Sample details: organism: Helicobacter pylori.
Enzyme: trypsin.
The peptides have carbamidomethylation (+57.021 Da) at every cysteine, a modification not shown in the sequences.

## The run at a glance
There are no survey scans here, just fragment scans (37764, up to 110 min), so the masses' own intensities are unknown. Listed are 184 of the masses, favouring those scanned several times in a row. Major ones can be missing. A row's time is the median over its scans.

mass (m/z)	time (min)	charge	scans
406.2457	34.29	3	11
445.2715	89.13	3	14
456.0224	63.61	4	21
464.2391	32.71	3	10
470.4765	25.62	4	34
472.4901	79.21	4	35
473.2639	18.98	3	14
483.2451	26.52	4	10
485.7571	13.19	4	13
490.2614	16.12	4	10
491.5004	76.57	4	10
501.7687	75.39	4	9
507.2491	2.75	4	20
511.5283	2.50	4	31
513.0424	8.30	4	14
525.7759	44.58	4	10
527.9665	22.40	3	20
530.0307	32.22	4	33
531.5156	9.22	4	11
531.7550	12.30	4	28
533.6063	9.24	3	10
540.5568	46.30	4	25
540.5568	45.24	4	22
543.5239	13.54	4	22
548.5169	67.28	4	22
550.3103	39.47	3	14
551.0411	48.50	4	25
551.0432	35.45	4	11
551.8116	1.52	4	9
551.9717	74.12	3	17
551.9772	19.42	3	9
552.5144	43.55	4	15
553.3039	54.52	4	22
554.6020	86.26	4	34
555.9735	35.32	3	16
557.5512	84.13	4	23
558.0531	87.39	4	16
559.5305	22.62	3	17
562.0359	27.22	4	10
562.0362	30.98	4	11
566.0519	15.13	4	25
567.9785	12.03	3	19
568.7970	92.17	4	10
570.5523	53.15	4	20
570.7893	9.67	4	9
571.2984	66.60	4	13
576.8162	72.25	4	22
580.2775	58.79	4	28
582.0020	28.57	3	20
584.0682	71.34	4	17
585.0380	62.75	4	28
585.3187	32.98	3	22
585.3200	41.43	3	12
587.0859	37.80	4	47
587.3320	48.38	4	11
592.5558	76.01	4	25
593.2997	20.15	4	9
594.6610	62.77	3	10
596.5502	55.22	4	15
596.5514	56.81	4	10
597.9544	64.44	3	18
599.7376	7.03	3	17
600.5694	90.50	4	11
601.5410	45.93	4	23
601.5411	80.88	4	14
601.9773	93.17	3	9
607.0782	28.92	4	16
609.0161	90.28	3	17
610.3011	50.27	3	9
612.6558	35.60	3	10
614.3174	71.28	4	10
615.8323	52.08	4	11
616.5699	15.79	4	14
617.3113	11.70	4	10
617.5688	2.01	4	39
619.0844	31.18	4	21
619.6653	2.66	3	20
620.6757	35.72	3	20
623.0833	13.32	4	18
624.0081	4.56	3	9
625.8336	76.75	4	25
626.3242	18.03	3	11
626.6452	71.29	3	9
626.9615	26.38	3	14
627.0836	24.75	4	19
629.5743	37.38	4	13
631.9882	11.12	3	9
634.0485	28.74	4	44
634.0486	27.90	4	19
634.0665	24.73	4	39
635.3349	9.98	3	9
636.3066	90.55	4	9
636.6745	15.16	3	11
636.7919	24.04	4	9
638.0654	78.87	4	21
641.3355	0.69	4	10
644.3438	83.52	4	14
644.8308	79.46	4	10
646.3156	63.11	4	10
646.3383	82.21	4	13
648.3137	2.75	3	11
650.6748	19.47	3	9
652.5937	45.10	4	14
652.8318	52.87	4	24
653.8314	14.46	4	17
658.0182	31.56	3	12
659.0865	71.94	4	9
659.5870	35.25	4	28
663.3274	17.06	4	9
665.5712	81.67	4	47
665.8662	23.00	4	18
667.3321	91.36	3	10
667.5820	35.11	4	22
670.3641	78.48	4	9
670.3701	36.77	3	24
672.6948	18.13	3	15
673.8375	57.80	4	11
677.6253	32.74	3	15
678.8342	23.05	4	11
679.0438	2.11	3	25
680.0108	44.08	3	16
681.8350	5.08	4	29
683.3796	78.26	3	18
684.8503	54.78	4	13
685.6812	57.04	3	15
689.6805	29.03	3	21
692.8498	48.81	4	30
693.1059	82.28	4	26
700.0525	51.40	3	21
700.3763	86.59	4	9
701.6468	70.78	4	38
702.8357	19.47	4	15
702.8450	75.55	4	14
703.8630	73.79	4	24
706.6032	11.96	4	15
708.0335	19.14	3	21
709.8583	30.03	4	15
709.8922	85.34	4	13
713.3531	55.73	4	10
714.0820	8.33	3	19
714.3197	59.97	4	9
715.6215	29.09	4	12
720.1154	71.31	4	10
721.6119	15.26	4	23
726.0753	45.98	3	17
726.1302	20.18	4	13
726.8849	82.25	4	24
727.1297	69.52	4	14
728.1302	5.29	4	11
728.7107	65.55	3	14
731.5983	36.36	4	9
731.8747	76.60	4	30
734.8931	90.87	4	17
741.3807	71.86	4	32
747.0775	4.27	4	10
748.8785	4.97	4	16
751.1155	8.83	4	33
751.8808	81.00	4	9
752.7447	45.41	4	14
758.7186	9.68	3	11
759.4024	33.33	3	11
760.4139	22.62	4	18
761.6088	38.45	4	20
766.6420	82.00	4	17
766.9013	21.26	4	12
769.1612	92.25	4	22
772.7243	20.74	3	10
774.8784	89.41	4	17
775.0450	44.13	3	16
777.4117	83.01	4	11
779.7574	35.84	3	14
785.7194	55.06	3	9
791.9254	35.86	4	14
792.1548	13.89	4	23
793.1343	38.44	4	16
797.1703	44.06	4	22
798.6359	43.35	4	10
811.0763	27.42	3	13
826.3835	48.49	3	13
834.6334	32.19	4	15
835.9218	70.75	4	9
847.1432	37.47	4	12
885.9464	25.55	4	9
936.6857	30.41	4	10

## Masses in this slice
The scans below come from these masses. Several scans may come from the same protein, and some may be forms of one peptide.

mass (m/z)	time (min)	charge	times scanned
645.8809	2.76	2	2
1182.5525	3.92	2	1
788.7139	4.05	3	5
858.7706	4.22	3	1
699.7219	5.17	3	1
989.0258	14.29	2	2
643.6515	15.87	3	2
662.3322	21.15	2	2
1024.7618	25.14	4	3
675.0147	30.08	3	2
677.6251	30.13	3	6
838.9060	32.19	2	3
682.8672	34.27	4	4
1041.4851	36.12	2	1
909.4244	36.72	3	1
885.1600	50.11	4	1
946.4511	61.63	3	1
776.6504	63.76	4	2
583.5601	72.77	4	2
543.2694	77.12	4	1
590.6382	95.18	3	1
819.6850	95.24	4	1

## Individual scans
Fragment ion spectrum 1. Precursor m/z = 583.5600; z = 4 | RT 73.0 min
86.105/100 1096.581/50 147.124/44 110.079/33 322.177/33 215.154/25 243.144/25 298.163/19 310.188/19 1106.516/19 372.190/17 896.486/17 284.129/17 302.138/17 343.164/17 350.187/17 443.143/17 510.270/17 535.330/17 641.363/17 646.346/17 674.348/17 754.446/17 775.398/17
Peak annotations:
  641.363 y5
  754.446 y6 +L
  1096.581 y9 +PNM
  302.138 b3 +DSV
  284.129 b3-H2O
First choice: DSVLEELQALHPNMLFALYK
Assignment confidence: 60%

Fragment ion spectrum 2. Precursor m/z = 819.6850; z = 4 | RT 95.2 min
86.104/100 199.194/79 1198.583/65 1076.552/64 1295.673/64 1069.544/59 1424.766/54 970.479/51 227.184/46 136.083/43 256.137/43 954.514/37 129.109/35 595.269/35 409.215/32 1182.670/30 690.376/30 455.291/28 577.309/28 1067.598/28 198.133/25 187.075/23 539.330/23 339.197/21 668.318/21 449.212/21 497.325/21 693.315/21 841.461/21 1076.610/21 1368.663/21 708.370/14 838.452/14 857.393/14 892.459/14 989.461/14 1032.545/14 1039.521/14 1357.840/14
Peak annotations:
  409.215 y3 +FDK
  595.269 y5 +GE
  708.370 y6 +L
  1076.552 y10
  1368.663 y12 +EY
  455.291 b4
  954.514 b8
  1067.598 b9 +L
  1424.766 b12 +LDE
  1039.521 y19-H2O^2+
  838.452 b15-H2O^2+
First choice: IIVEIDRDLLDEVVAITEYPSALLGEFDK
Assignment confidence: 90%

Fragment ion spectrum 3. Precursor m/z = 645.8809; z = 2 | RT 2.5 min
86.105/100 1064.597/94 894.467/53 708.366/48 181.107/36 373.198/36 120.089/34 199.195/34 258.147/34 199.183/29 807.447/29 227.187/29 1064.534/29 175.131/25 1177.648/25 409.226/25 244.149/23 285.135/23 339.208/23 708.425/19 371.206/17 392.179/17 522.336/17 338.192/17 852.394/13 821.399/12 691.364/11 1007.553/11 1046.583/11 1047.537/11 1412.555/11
Peak annotations:
  409.226 y3 +AYR
  708.366 y5 +WL
  807.447 y6 +V
  894.467 y7 +S
  1007.553 y8 +L
  1064.597 y9 +G
  1177.648 y10 +L
  691.364 y5-NH3
  1046.583 y9-H2O
  1047.537 y9-NH3
  199.183 a2
  371.206 internal WLA
First choice: LLGLSVWLAYR
Assignment confidence: 50%
Next best: LLGISVWLAYR - 50%
I/L variants: identical fragment masses.

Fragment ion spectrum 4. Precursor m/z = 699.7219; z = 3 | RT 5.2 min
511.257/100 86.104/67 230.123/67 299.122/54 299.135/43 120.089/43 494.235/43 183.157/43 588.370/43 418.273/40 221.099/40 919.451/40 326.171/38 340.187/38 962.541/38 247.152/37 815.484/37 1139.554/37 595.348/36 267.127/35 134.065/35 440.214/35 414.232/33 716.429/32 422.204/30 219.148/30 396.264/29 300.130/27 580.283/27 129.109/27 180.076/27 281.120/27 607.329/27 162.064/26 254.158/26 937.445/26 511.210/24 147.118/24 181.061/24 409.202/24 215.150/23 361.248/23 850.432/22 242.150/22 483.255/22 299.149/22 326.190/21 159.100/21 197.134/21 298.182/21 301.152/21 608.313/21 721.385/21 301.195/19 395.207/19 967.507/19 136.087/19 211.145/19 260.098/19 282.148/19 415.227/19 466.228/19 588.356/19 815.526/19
Peak annotations:
  361.248 y3 +TLK
  418.273 y4 +G
  588.370 y6 +GL
  716.429 y7 +Q
  815.484 y8 +V
  211.145 b2 +PL
  326.171 b3 +D
  440.214 b4 +N
  511.257 b5 +A
  608.313 b6 +P
  721.385 b7 +L
  850.432 b8 +E
  937.445 b9 +S
  422.204 b4-H2O
  919.451 b9-H2O
  483.255 a5
  340.187 internal PLE
First choice: PLDNAPLESVVFVQGLGTLK
Assignment confidence: 99%

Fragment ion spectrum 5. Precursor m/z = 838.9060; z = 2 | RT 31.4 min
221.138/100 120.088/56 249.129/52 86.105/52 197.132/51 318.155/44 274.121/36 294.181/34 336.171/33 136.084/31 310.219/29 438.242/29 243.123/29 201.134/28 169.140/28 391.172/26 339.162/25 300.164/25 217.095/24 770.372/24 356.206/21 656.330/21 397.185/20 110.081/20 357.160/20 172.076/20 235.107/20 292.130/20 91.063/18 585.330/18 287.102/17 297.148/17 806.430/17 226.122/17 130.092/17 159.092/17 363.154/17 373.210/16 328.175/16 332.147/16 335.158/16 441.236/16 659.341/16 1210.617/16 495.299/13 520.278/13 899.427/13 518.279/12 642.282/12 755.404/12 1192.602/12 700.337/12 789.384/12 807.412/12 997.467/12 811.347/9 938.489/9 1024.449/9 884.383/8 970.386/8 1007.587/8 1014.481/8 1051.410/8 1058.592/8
Peak annotations:
  294.181 y2 +FK
  438.242 y4 +GS
  656.330 y6 +AF
  770.372 y7 +N
  1014.481 y9 +LM
  1210.617 y11 +PV
  884.383 y8-NH3
  997.467 y9-NH3
  1192.602 y11-H2O
First choice: TFSMPVLMNAFGSFK
Assignment confidence: 90%

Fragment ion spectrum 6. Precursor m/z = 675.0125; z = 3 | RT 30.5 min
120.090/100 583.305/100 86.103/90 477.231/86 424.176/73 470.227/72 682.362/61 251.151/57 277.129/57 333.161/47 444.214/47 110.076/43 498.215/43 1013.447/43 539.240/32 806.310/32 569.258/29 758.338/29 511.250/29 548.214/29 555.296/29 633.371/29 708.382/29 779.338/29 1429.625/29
Peak annotations:
  477.231 y4
  251.151 b2 +IH
  583.305 b5 +FNA
  682.362 b6 +V
First choice: IHFNAVNTLEFFLSQDK
Assignment confidence: 90%

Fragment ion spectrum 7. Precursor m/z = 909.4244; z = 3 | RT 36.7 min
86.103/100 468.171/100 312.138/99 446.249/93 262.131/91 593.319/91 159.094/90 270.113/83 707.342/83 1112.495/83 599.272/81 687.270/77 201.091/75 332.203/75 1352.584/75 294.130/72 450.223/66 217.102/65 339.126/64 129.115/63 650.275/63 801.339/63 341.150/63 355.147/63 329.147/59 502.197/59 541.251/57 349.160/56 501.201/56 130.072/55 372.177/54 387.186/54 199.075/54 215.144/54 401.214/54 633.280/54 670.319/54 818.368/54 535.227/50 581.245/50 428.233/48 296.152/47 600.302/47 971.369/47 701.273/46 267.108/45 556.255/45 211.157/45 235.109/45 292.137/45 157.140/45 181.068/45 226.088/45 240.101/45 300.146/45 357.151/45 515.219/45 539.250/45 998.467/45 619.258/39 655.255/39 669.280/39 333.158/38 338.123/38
Peak annotations: -
First choice: no reliable match

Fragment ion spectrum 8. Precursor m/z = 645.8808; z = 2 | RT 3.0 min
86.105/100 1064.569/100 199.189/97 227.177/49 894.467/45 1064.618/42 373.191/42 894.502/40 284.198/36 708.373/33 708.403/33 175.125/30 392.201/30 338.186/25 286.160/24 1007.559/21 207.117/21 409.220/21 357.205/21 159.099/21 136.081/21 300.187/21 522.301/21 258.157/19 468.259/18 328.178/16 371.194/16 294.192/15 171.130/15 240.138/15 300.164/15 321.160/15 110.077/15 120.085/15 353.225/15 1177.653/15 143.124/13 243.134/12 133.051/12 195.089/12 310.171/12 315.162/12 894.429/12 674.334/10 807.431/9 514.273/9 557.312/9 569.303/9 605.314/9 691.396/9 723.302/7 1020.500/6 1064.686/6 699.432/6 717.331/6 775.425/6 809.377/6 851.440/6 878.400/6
Peak annotations:
  338.186 y2 +YR
  409.220 y3 +A
  522.301 y4 +L
  708.373 y5 +W
  807.431 y6 +V
  894.467 y7 +S
  1007.559 y8 +L
  1064.569 y9 +G
  1177.653 y10 +L
  227.177 b2 +LL
  284.198 b3 +G
  321.160 y2-NH3
  300.187 internal LSV
First choice: LLGLSVWLAYR
Assignment confidence: 50%
Next best: LLGISVWLAYR - 50%
I/L variants: identical fragment masses.

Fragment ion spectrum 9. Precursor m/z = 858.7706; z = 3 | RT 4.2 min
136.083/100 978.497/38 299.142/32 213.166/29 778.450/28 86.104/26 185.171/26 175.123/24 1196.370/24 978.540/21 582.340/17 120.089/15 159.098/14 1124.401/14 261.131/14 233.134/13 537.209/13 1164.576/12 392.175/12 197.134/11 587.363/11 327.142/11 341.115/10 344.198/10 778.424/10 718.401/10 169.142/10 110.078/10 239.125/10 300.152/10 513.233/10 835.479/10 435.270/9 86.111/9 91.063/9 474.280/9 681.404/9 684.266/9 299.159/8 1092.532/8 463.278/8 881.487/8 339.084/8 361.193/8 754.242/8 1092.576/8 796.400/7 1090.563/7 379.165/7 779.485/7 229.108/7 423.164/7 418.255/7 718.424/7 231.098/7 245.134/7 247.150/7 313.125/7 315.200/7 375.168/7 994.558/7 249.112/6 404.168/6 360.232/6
Peak annotations:
  361.193 y2 +WR
  474.280 y3 +L
  587.363 y4 +L
  718.401 y5 +M
  881.487 y6 +Y
  978.540 y7 +P
  1092.576 y8 +N
First choice: IVIFVEHTSNDLNNPYMLLWR
Assignment confidence: 90%

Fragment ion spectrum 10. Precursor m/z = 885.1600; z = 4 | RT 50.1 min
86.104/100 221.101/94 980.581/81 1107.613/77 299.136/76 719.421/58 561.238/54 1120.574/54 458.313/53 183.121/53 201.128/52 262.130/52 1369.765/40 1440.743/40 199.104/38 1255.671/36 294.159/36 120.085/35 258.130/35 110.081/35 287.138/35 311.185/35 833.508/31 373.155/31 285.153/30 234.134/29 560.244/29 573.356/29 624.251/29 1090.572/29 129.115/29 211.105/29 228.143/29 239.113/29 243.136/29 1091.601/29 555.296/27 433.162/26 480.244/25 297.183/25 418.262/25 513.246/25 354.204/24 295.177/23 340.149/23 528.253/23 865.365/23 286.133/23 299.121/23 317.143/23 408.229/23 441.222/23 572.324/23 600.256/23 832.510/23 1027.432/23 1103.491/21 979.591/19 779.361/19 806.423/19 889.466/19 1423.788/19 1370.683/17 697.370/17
Peak annotations: -
First choice: none found

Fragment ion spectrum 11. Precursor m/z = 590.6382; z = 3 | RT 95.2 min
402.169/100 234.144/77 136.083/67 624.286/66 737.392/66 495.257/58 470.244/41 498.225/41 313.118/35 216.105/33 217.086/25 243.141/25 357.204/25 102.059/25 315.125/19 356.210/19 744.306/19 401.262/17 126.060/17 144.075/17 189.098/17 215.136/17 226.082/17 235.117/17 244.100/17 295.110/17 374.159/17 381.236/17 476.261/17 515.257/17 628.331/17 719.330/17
Peak annotations:
  234.144 y2 +SK
  495.257 y4 +NF
  624.286 y5 +E
  737.392 y6 +L
  217.086 b2 +DT
  402.169 b4 +NA
  628.331 b6 +II
  313.118 b3-H2O
  498.225 b5-NH3
First choice: DTNAIIEYILENFSK
Assignment confidence: 99%

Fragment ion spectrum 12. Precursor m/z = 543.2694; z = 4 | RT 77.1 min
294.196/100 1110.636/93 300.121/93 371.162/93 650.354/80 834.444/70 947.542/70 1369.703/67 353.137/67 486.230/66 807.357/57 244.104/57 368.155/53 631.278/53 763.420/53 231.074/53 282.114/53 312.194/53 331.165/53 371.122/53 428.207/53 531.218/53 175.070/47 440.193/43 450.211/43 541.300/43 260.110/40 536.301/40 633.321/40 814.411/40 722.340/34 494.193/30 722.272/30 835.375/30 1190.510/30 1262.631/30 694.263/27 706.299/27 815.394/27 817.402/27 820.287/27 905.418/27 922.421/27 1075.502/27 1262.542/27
Peak annotations:
  536.301 y4
  650.354 y5 +N
  763.420 y6 +I
  947.542 y8 +LA
  1110.636 y9 +Y
  1369.703 y11 +CV
  486.230 y17^4+
  633.321 y5-NH3
  905.418 y16-NH3^2+
  428.207 internal AINE
  722.272 internal PSDCVY
First choice: IDDGTPSDCVYLAINELFK
Assignment confidence: 90%

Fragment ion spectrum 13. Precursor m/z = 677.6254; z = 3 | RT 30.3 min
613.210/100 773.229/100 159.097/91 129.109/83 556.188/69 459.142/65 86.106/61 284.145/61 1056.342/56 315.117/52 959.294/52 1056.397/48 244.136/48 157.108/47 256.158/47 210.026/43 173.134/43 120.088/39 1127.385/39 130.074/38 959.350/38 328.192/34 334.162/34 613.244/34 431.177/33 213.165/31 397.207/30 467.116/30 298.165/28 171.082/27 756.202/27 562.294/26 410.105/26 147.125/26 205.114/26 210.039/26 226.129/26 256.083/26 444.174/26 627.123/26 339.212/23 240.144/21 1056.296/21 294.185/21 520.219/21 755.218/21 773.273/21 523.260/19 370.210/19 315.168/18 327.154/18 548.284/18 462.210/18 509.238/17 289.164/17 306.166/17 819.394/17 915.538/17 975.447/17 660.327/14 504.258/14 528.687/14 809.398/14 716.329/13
Peak annotations: -
First choice: unidentified

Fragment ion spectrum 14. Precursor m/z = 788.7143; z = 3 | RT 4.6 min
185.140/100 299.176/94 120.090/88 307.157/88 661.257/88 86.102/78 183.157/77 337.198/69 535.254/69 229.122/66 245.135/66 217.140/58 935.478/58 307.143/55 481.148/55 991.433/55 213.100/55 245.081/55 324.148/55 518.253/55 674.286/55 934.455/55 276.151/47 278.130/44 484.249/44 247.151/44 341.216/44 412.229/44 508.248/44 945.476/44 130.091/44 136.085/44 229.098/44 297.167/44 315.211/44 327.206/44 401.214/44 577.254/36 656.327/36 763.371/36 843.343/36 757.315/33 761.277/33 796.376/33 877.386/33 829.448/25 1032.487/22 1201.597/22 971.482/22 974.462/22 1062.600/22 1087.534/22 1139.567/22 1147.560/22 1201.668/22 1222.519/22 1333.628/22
Peak annotations:
  307.143 y2 +CK
  535.254 y4 +EV
  763.371 y6 +LD
  991.433 y8 +NN
  1201.597 y10 +PL
  299.176 b3 +ALN
First choice: ALNIVFMGMGEPLNNLDEVCK
Assignment confidence: 90%

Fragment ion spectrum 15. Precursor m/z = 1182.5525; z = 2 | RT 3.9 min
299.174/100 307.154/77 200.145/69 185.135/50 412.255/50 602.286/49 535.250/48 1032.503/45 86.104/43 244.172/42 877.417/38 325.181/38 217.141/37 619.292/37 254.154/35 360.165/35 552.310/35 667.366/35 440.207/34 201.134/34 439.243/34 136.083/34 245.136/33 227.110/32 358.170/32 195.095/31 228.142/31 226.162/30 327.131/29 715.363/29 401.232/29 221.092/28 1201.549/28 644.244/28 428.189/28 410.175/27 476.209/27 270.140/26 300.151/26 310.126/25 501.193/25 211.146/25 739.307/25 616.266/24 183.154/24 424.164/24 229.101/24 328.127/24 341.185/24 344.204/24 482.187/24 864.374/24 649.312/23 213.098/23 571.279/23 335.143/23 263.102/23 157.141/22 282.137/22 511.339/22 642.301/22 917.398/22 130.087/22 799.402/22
Peak annotations:
  535.250 y4
  877.417 y7 +NLD
  299.174 b3 +ALN
  412.255 b4 +I
  130.087 y1-NH3
First choice: ALNIVFMGMGEPLNNLDEVCK
Assignment confidence: 60%

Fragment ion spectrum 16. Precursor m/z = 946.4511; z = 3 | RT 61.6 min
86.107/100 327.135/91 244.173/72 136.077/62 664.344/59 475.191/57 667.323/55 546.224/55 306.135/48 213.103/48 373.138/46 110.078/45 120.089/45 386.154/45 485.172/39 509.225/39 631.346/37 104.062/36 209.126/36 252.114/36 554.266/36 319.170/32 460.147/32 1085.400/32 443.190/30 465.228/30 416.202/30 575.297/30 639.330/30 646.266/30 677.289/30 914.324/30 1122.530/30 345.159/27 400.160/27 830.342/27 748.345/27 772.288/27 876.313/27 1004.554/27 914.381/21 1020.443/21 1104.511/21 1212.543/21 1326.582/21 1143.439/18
Peak annotations: -
First choice: no peptide assigned

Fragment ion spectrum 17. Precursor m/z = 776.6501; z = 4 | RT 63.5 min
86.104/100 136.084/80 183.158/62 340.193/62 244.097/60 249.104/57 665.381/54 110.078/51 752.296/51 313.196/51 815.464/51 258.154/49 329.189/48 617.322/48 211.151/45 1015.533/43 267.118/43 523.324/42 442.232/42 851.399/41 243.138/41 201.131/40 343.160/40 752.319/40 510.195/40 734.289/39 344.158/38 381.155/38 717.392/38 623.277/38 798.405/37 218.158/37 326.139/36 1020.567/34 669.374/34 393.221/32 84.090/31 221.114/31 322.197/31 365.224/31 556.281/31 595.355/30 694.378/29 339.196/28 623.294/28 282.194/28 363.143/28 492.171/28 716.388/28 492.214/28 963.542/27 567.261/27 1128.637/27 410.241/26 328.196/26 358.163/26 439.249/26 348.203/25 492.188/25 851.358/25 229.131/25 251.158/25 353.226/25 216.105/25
Peak annotations:
  694.378 y6
  339.196 y9^3+ +AHL
  1128.637 y10 +I
  381.155 b3 +EHN
  510.195 b4 +E
  623.277 b5 +L
  752.319 b6 +E
  851.399 b7 +V
  363.143 b3-H2O
  492.188 b4-H2O
First choice: EHNELEVIDTPLEVDLEIAHLAYIEAK
Assignment confidence: 90%

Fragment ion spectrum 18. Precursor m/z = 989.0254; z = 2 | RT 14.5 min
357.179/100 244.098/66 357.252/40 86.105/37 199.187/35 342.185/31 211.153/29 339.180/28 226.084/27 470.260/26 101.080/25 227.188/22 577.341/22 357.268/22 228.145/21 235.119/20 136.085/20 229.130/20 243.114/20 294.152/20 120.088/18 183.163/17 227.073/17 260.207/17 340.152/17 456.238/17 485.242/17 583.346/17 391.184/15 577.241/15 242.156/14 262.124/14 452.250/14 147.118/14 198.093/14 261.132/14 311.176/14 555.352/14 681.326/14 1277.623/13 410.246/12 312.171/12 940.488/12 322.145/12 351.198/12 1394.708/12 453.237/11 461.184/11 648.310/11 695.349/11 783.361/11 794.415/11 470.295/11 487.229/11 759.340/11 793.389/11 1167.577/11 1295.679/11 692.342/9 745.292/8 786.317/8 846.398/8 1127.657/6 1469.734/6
Peak annotations:
  357.252 y3 +PLK
  577.341 y5 +GY
  940.488 y8 +FTN[Deamidated]
  1295.679 y11 +QNI
  1394.708 y12 +V
  470.260 b4
  583.346 b5 +L
  452.250 b4-H2O
  453.237 b4-NH3
  555.352 a5
First choice: IIQDLVQNIFTN[Deamidated]GYPLK
Assignment confidence: 75%

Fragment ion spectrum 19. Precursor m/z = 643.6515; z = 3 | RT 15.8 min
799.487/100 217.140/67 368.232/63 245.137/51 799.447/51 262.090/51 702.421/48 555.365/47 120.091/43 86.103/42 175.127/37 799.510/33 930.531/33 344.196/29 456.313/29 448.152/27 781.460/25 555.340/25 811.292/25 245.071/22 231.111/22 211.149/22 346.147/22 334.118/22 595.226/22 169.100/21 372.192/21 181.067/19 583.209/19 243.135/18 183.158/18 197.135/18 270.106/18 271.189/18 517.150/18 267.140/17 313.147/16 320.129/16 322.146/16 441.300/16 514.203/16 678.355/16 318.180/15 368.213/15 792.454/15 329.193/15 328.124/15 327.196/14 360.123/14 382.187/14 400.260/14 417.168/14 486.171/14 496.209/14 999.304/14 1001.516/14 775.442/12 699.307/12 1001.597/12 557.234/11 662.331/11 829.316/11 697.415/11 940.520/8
Peak annotations:
  555.365 y5
  702.421 y6 +F
  799.487 y7 +P
  930.531 y8 +M
  262.090 b2 +NM[Oxidation]
  448.152 b4 +GE
  595.226 b5 +F
  829.316 b7 +FS
  368.232 y3-NH3
  811.292 b7-H2O
  344.196 internal PFV
First choice: NM[Oxidation]GEFFSVAMPFVAPLR
Assignment confidence: 99%

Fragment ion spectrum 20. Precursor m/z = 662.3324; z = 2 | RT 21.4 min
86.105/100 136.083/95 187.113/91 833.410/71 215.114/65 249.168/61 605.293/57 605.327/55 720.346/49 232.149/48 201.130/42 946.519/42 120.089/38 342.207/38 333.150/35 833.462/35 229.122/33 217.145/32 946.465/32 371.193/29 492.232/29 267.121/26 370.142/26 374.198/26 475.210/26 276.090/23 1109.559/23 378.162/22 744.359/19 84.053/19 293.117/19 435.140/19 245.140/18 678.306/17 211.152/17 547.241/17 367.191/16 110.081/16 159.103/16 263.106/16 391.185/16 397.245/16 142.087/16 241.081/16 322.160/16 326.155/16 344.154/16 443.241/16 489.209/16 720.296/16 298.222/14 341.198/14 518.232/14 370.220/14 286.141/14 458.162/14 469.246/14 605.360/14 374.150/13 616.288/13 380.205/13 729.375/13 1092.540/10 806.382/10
Peak annotations:
  492.232 y4
  720.346 y6 +DL
  833.410 y7 +I
  946.519 y8 +I
  1109.559 y9 +Y
  378.162 b3 +DVY
  1092.540 b9
  215.114 y2-NH3
  344.154 y3-NH3
  475.210 y4-NH3
  187.113 a2
First choice: DVYIIDLMEGR
Assignment confidence: 99%

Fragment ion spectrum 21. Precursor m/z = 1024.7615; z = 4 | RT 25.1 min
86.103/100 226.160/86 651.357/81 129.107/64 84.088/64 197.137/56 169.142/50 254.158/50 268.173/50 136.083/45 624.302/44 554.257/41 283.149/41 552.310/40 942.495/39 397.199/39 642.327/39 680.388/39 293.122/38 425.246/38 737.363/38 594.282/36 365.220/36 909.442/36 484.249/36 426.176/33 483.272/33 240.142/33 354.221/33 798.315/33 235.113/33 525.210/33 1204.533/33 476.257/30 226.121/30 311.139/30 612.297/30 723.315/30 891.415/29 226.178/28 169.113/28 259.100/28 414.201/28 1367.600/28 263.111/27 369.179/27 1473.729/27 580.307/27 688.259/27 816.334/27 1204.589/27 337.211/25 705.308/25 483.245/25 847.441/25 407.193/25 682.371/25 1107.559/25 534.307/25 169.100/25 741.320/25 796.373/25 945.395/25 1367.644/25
Peak annotations:
  552.310 y4
  680.388 y5 +K
  942.495 y7 +FD
  1204.589 y9 +FD
  1367.644 y10 +Y
  484.249 b4
  612.297 b5 +Q
  909.442 b8 +EPA
  594.282 b5-H2O
  891.415 b8-H2O
  1107.559 b21-H2O^2+
First choice: EEPKQEPAPVVEEKPAVESGTIIASIYFDFDKYEIK
Assignment confidence: 40%
Next best: EEPKQEPAPVVEEKPAIESGTIIASVYFDFDKYEIK - 20%
More than one peptide fits the precursor and some of the fragments.

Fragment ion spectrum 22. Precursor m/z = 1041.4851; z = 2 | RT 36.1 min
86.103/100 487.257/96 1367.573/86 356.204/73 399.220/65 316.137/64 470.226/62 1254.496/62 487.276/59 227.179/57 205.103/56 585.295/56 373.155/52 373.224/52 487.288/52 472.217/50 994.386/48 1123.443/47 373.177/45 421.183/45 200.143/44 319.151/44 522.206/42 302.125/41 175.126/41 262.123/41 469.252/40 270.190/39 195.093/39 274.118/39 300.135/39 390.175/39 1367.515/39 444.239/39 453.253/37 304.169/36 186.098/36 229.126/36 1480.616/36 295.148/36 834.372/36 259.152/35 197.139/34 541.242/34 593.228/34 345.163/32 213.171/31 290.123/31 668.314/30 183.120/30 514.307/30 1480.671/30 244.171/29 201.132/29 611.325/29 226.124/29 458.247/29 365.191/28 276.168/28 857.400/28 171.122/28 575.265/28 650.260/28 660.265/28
Peak annotations:
  276.168 y2 +TR
  373.224 y3 +P
  487.257 y4 +N
  834.372 y7 +MTD
  994.386 y8 +C
  1123.443 y9 +E
  1254.496 y10 +M
  1367.573 y11 +I
  390.175 b4
  1480.671 b13
  469.252 y4-H2O
  470.226 y4-NH3
  373.155 b4-NH3
  472.217 b5-NH3
  585.295 b6-NH3
First choice: ANFGVLIIMECMTDNPTR
Assignment confidence: 99%

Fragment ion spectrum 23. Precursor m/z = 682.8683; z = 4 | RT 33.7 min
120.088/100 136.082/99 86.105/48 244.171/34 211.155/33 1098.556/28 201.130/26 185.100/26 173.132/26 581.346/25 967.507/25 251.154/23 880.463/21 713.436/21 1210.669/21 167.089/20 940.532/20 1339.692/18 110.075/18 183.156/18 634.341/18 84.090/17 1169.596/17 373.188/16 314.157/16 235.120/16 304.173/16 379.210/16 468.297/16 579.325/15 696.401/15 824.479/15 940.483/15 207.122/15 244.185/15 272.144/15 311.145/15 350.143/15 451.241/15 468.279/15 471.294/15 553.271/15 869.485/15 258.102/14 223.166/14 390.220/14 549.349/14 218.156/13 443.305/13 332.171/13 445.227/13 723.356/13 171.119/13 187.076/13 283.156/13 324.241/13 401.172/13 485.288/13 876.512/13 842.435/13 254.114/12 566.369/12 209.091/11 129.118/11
Peak annotations:
  468.297 y4
  869.485 y8
  940.532 y9 +A
  566.369 b5
  713.436 b6 +F
  876.512 b7 +Y
  579.325 y5-NH3
  549.349 b5-NH3
  696.401 b6-NH3
First choice: NKPLIFYFSISPSFFATTAQHLAK
Assignment confidence: 90%

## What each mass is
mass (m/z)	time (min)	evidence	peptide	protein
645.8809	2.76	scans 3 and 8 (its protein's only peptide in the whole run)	LLGLSVWLAYR (I or L uncertain)	argS (rests on one peptide)
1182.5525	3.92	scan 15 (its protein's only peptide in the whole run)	ALNIVFMGMGEPLNNLDEVCK (uncertain)	rlmN, if the peptide is right (rests on one peptide)
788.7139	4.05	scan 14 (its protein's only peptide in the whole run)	ALNIVFMGMGEPLNNLDEVCK	rlmN (rests on one peptide)
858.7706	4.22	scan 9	IVIFVEHTSNDLNNPYMLLWR	Menaquinone biosynthesis decarboxylase (A0ABD7CCS2)
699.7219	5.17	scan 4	PLDNAPLESVVFVQGLGTLK	glyS
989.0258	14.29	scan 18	IIQDLVQNIFTN[Deamidated]GYPLK (uncertain)	a variant or close relative of surE, if the peptide is right
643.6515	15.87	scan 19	NM[Oxidation]GEFFSVAMPFVAPLR	a variant or close relative of speE
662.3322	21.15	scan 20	DVYIIDLMEGR	DNA 3'-5' helicase (A0A7K1P1N3)
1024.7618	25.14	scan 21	EEPKQEPAPVVEEKPAVESGTIIASIYFDFDKYEIK (only a guess)	Outer membrane protein Omp18 (A0A2T6R3Y4), if the peptide is right
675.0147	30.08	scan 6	IHFNAVNTLEFFLSQDK	zwf
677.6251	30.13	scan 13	no label	-
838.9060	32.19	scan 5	TFSMPVLMNAFGSFK	Menaquinone biosynthesis decarboxylase (A0ABD7CCS2)
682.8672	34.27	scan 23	NKPLIFYFSISPSFFATTAQHLAK	a variant or close relative of zwf
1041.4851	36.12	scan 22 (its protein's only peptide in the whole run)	ANFGVLIIMECMTDNPTR	HP_0162 (or a close relative) (rests on one peptide)
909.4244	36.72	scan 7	no label	-
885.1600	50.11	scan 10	no label	-
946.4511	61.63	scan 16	no label	-
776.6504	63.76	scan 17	EHNELEVIDTPLEVDLEIAHLAYIEAK	a variant or close relative of Menaquinone biosynthesis decarboxylase (A0ABD7CCS2)
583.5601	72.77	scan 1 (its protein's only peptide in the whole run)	DSVLEELQALHPNMLFALYK (uncertain)	Restriction endonuclease (A0AB36KDR6), if the peptide is right (rests on one peptide)
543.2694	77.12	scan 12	IDDGTPSDCVYLAINELFK	surE
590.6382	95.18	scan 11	DTNAIIEYILENFSK	a variant or close relative of Menaquinone biosynthesis decarboxylase (A0ABD7CCS2)
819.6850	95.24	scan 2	IIVEIDRDLLDEVVAITEYPSALLGEFDK	glyS

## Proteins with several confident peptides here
- Scans 2 and 4: 2 peptides of Glycine--tRNA ligase beta subunit (glyS, A0ABD7CDC8). These scans cover residues 245-273 and 351-370 of its 700 residues.
- Scans 5, 9, 11 and 17: 4 peptides of Menaquinone biosynthesis decarboxylase (HGK51_05000, A0ABD7CCS2) or of its close relatives.
- Scans 6 and 23: 2 peptides of Glucose-6-phosphate 1-dehydrogenase (zwf, Q9ZKB2) or of its close relatives.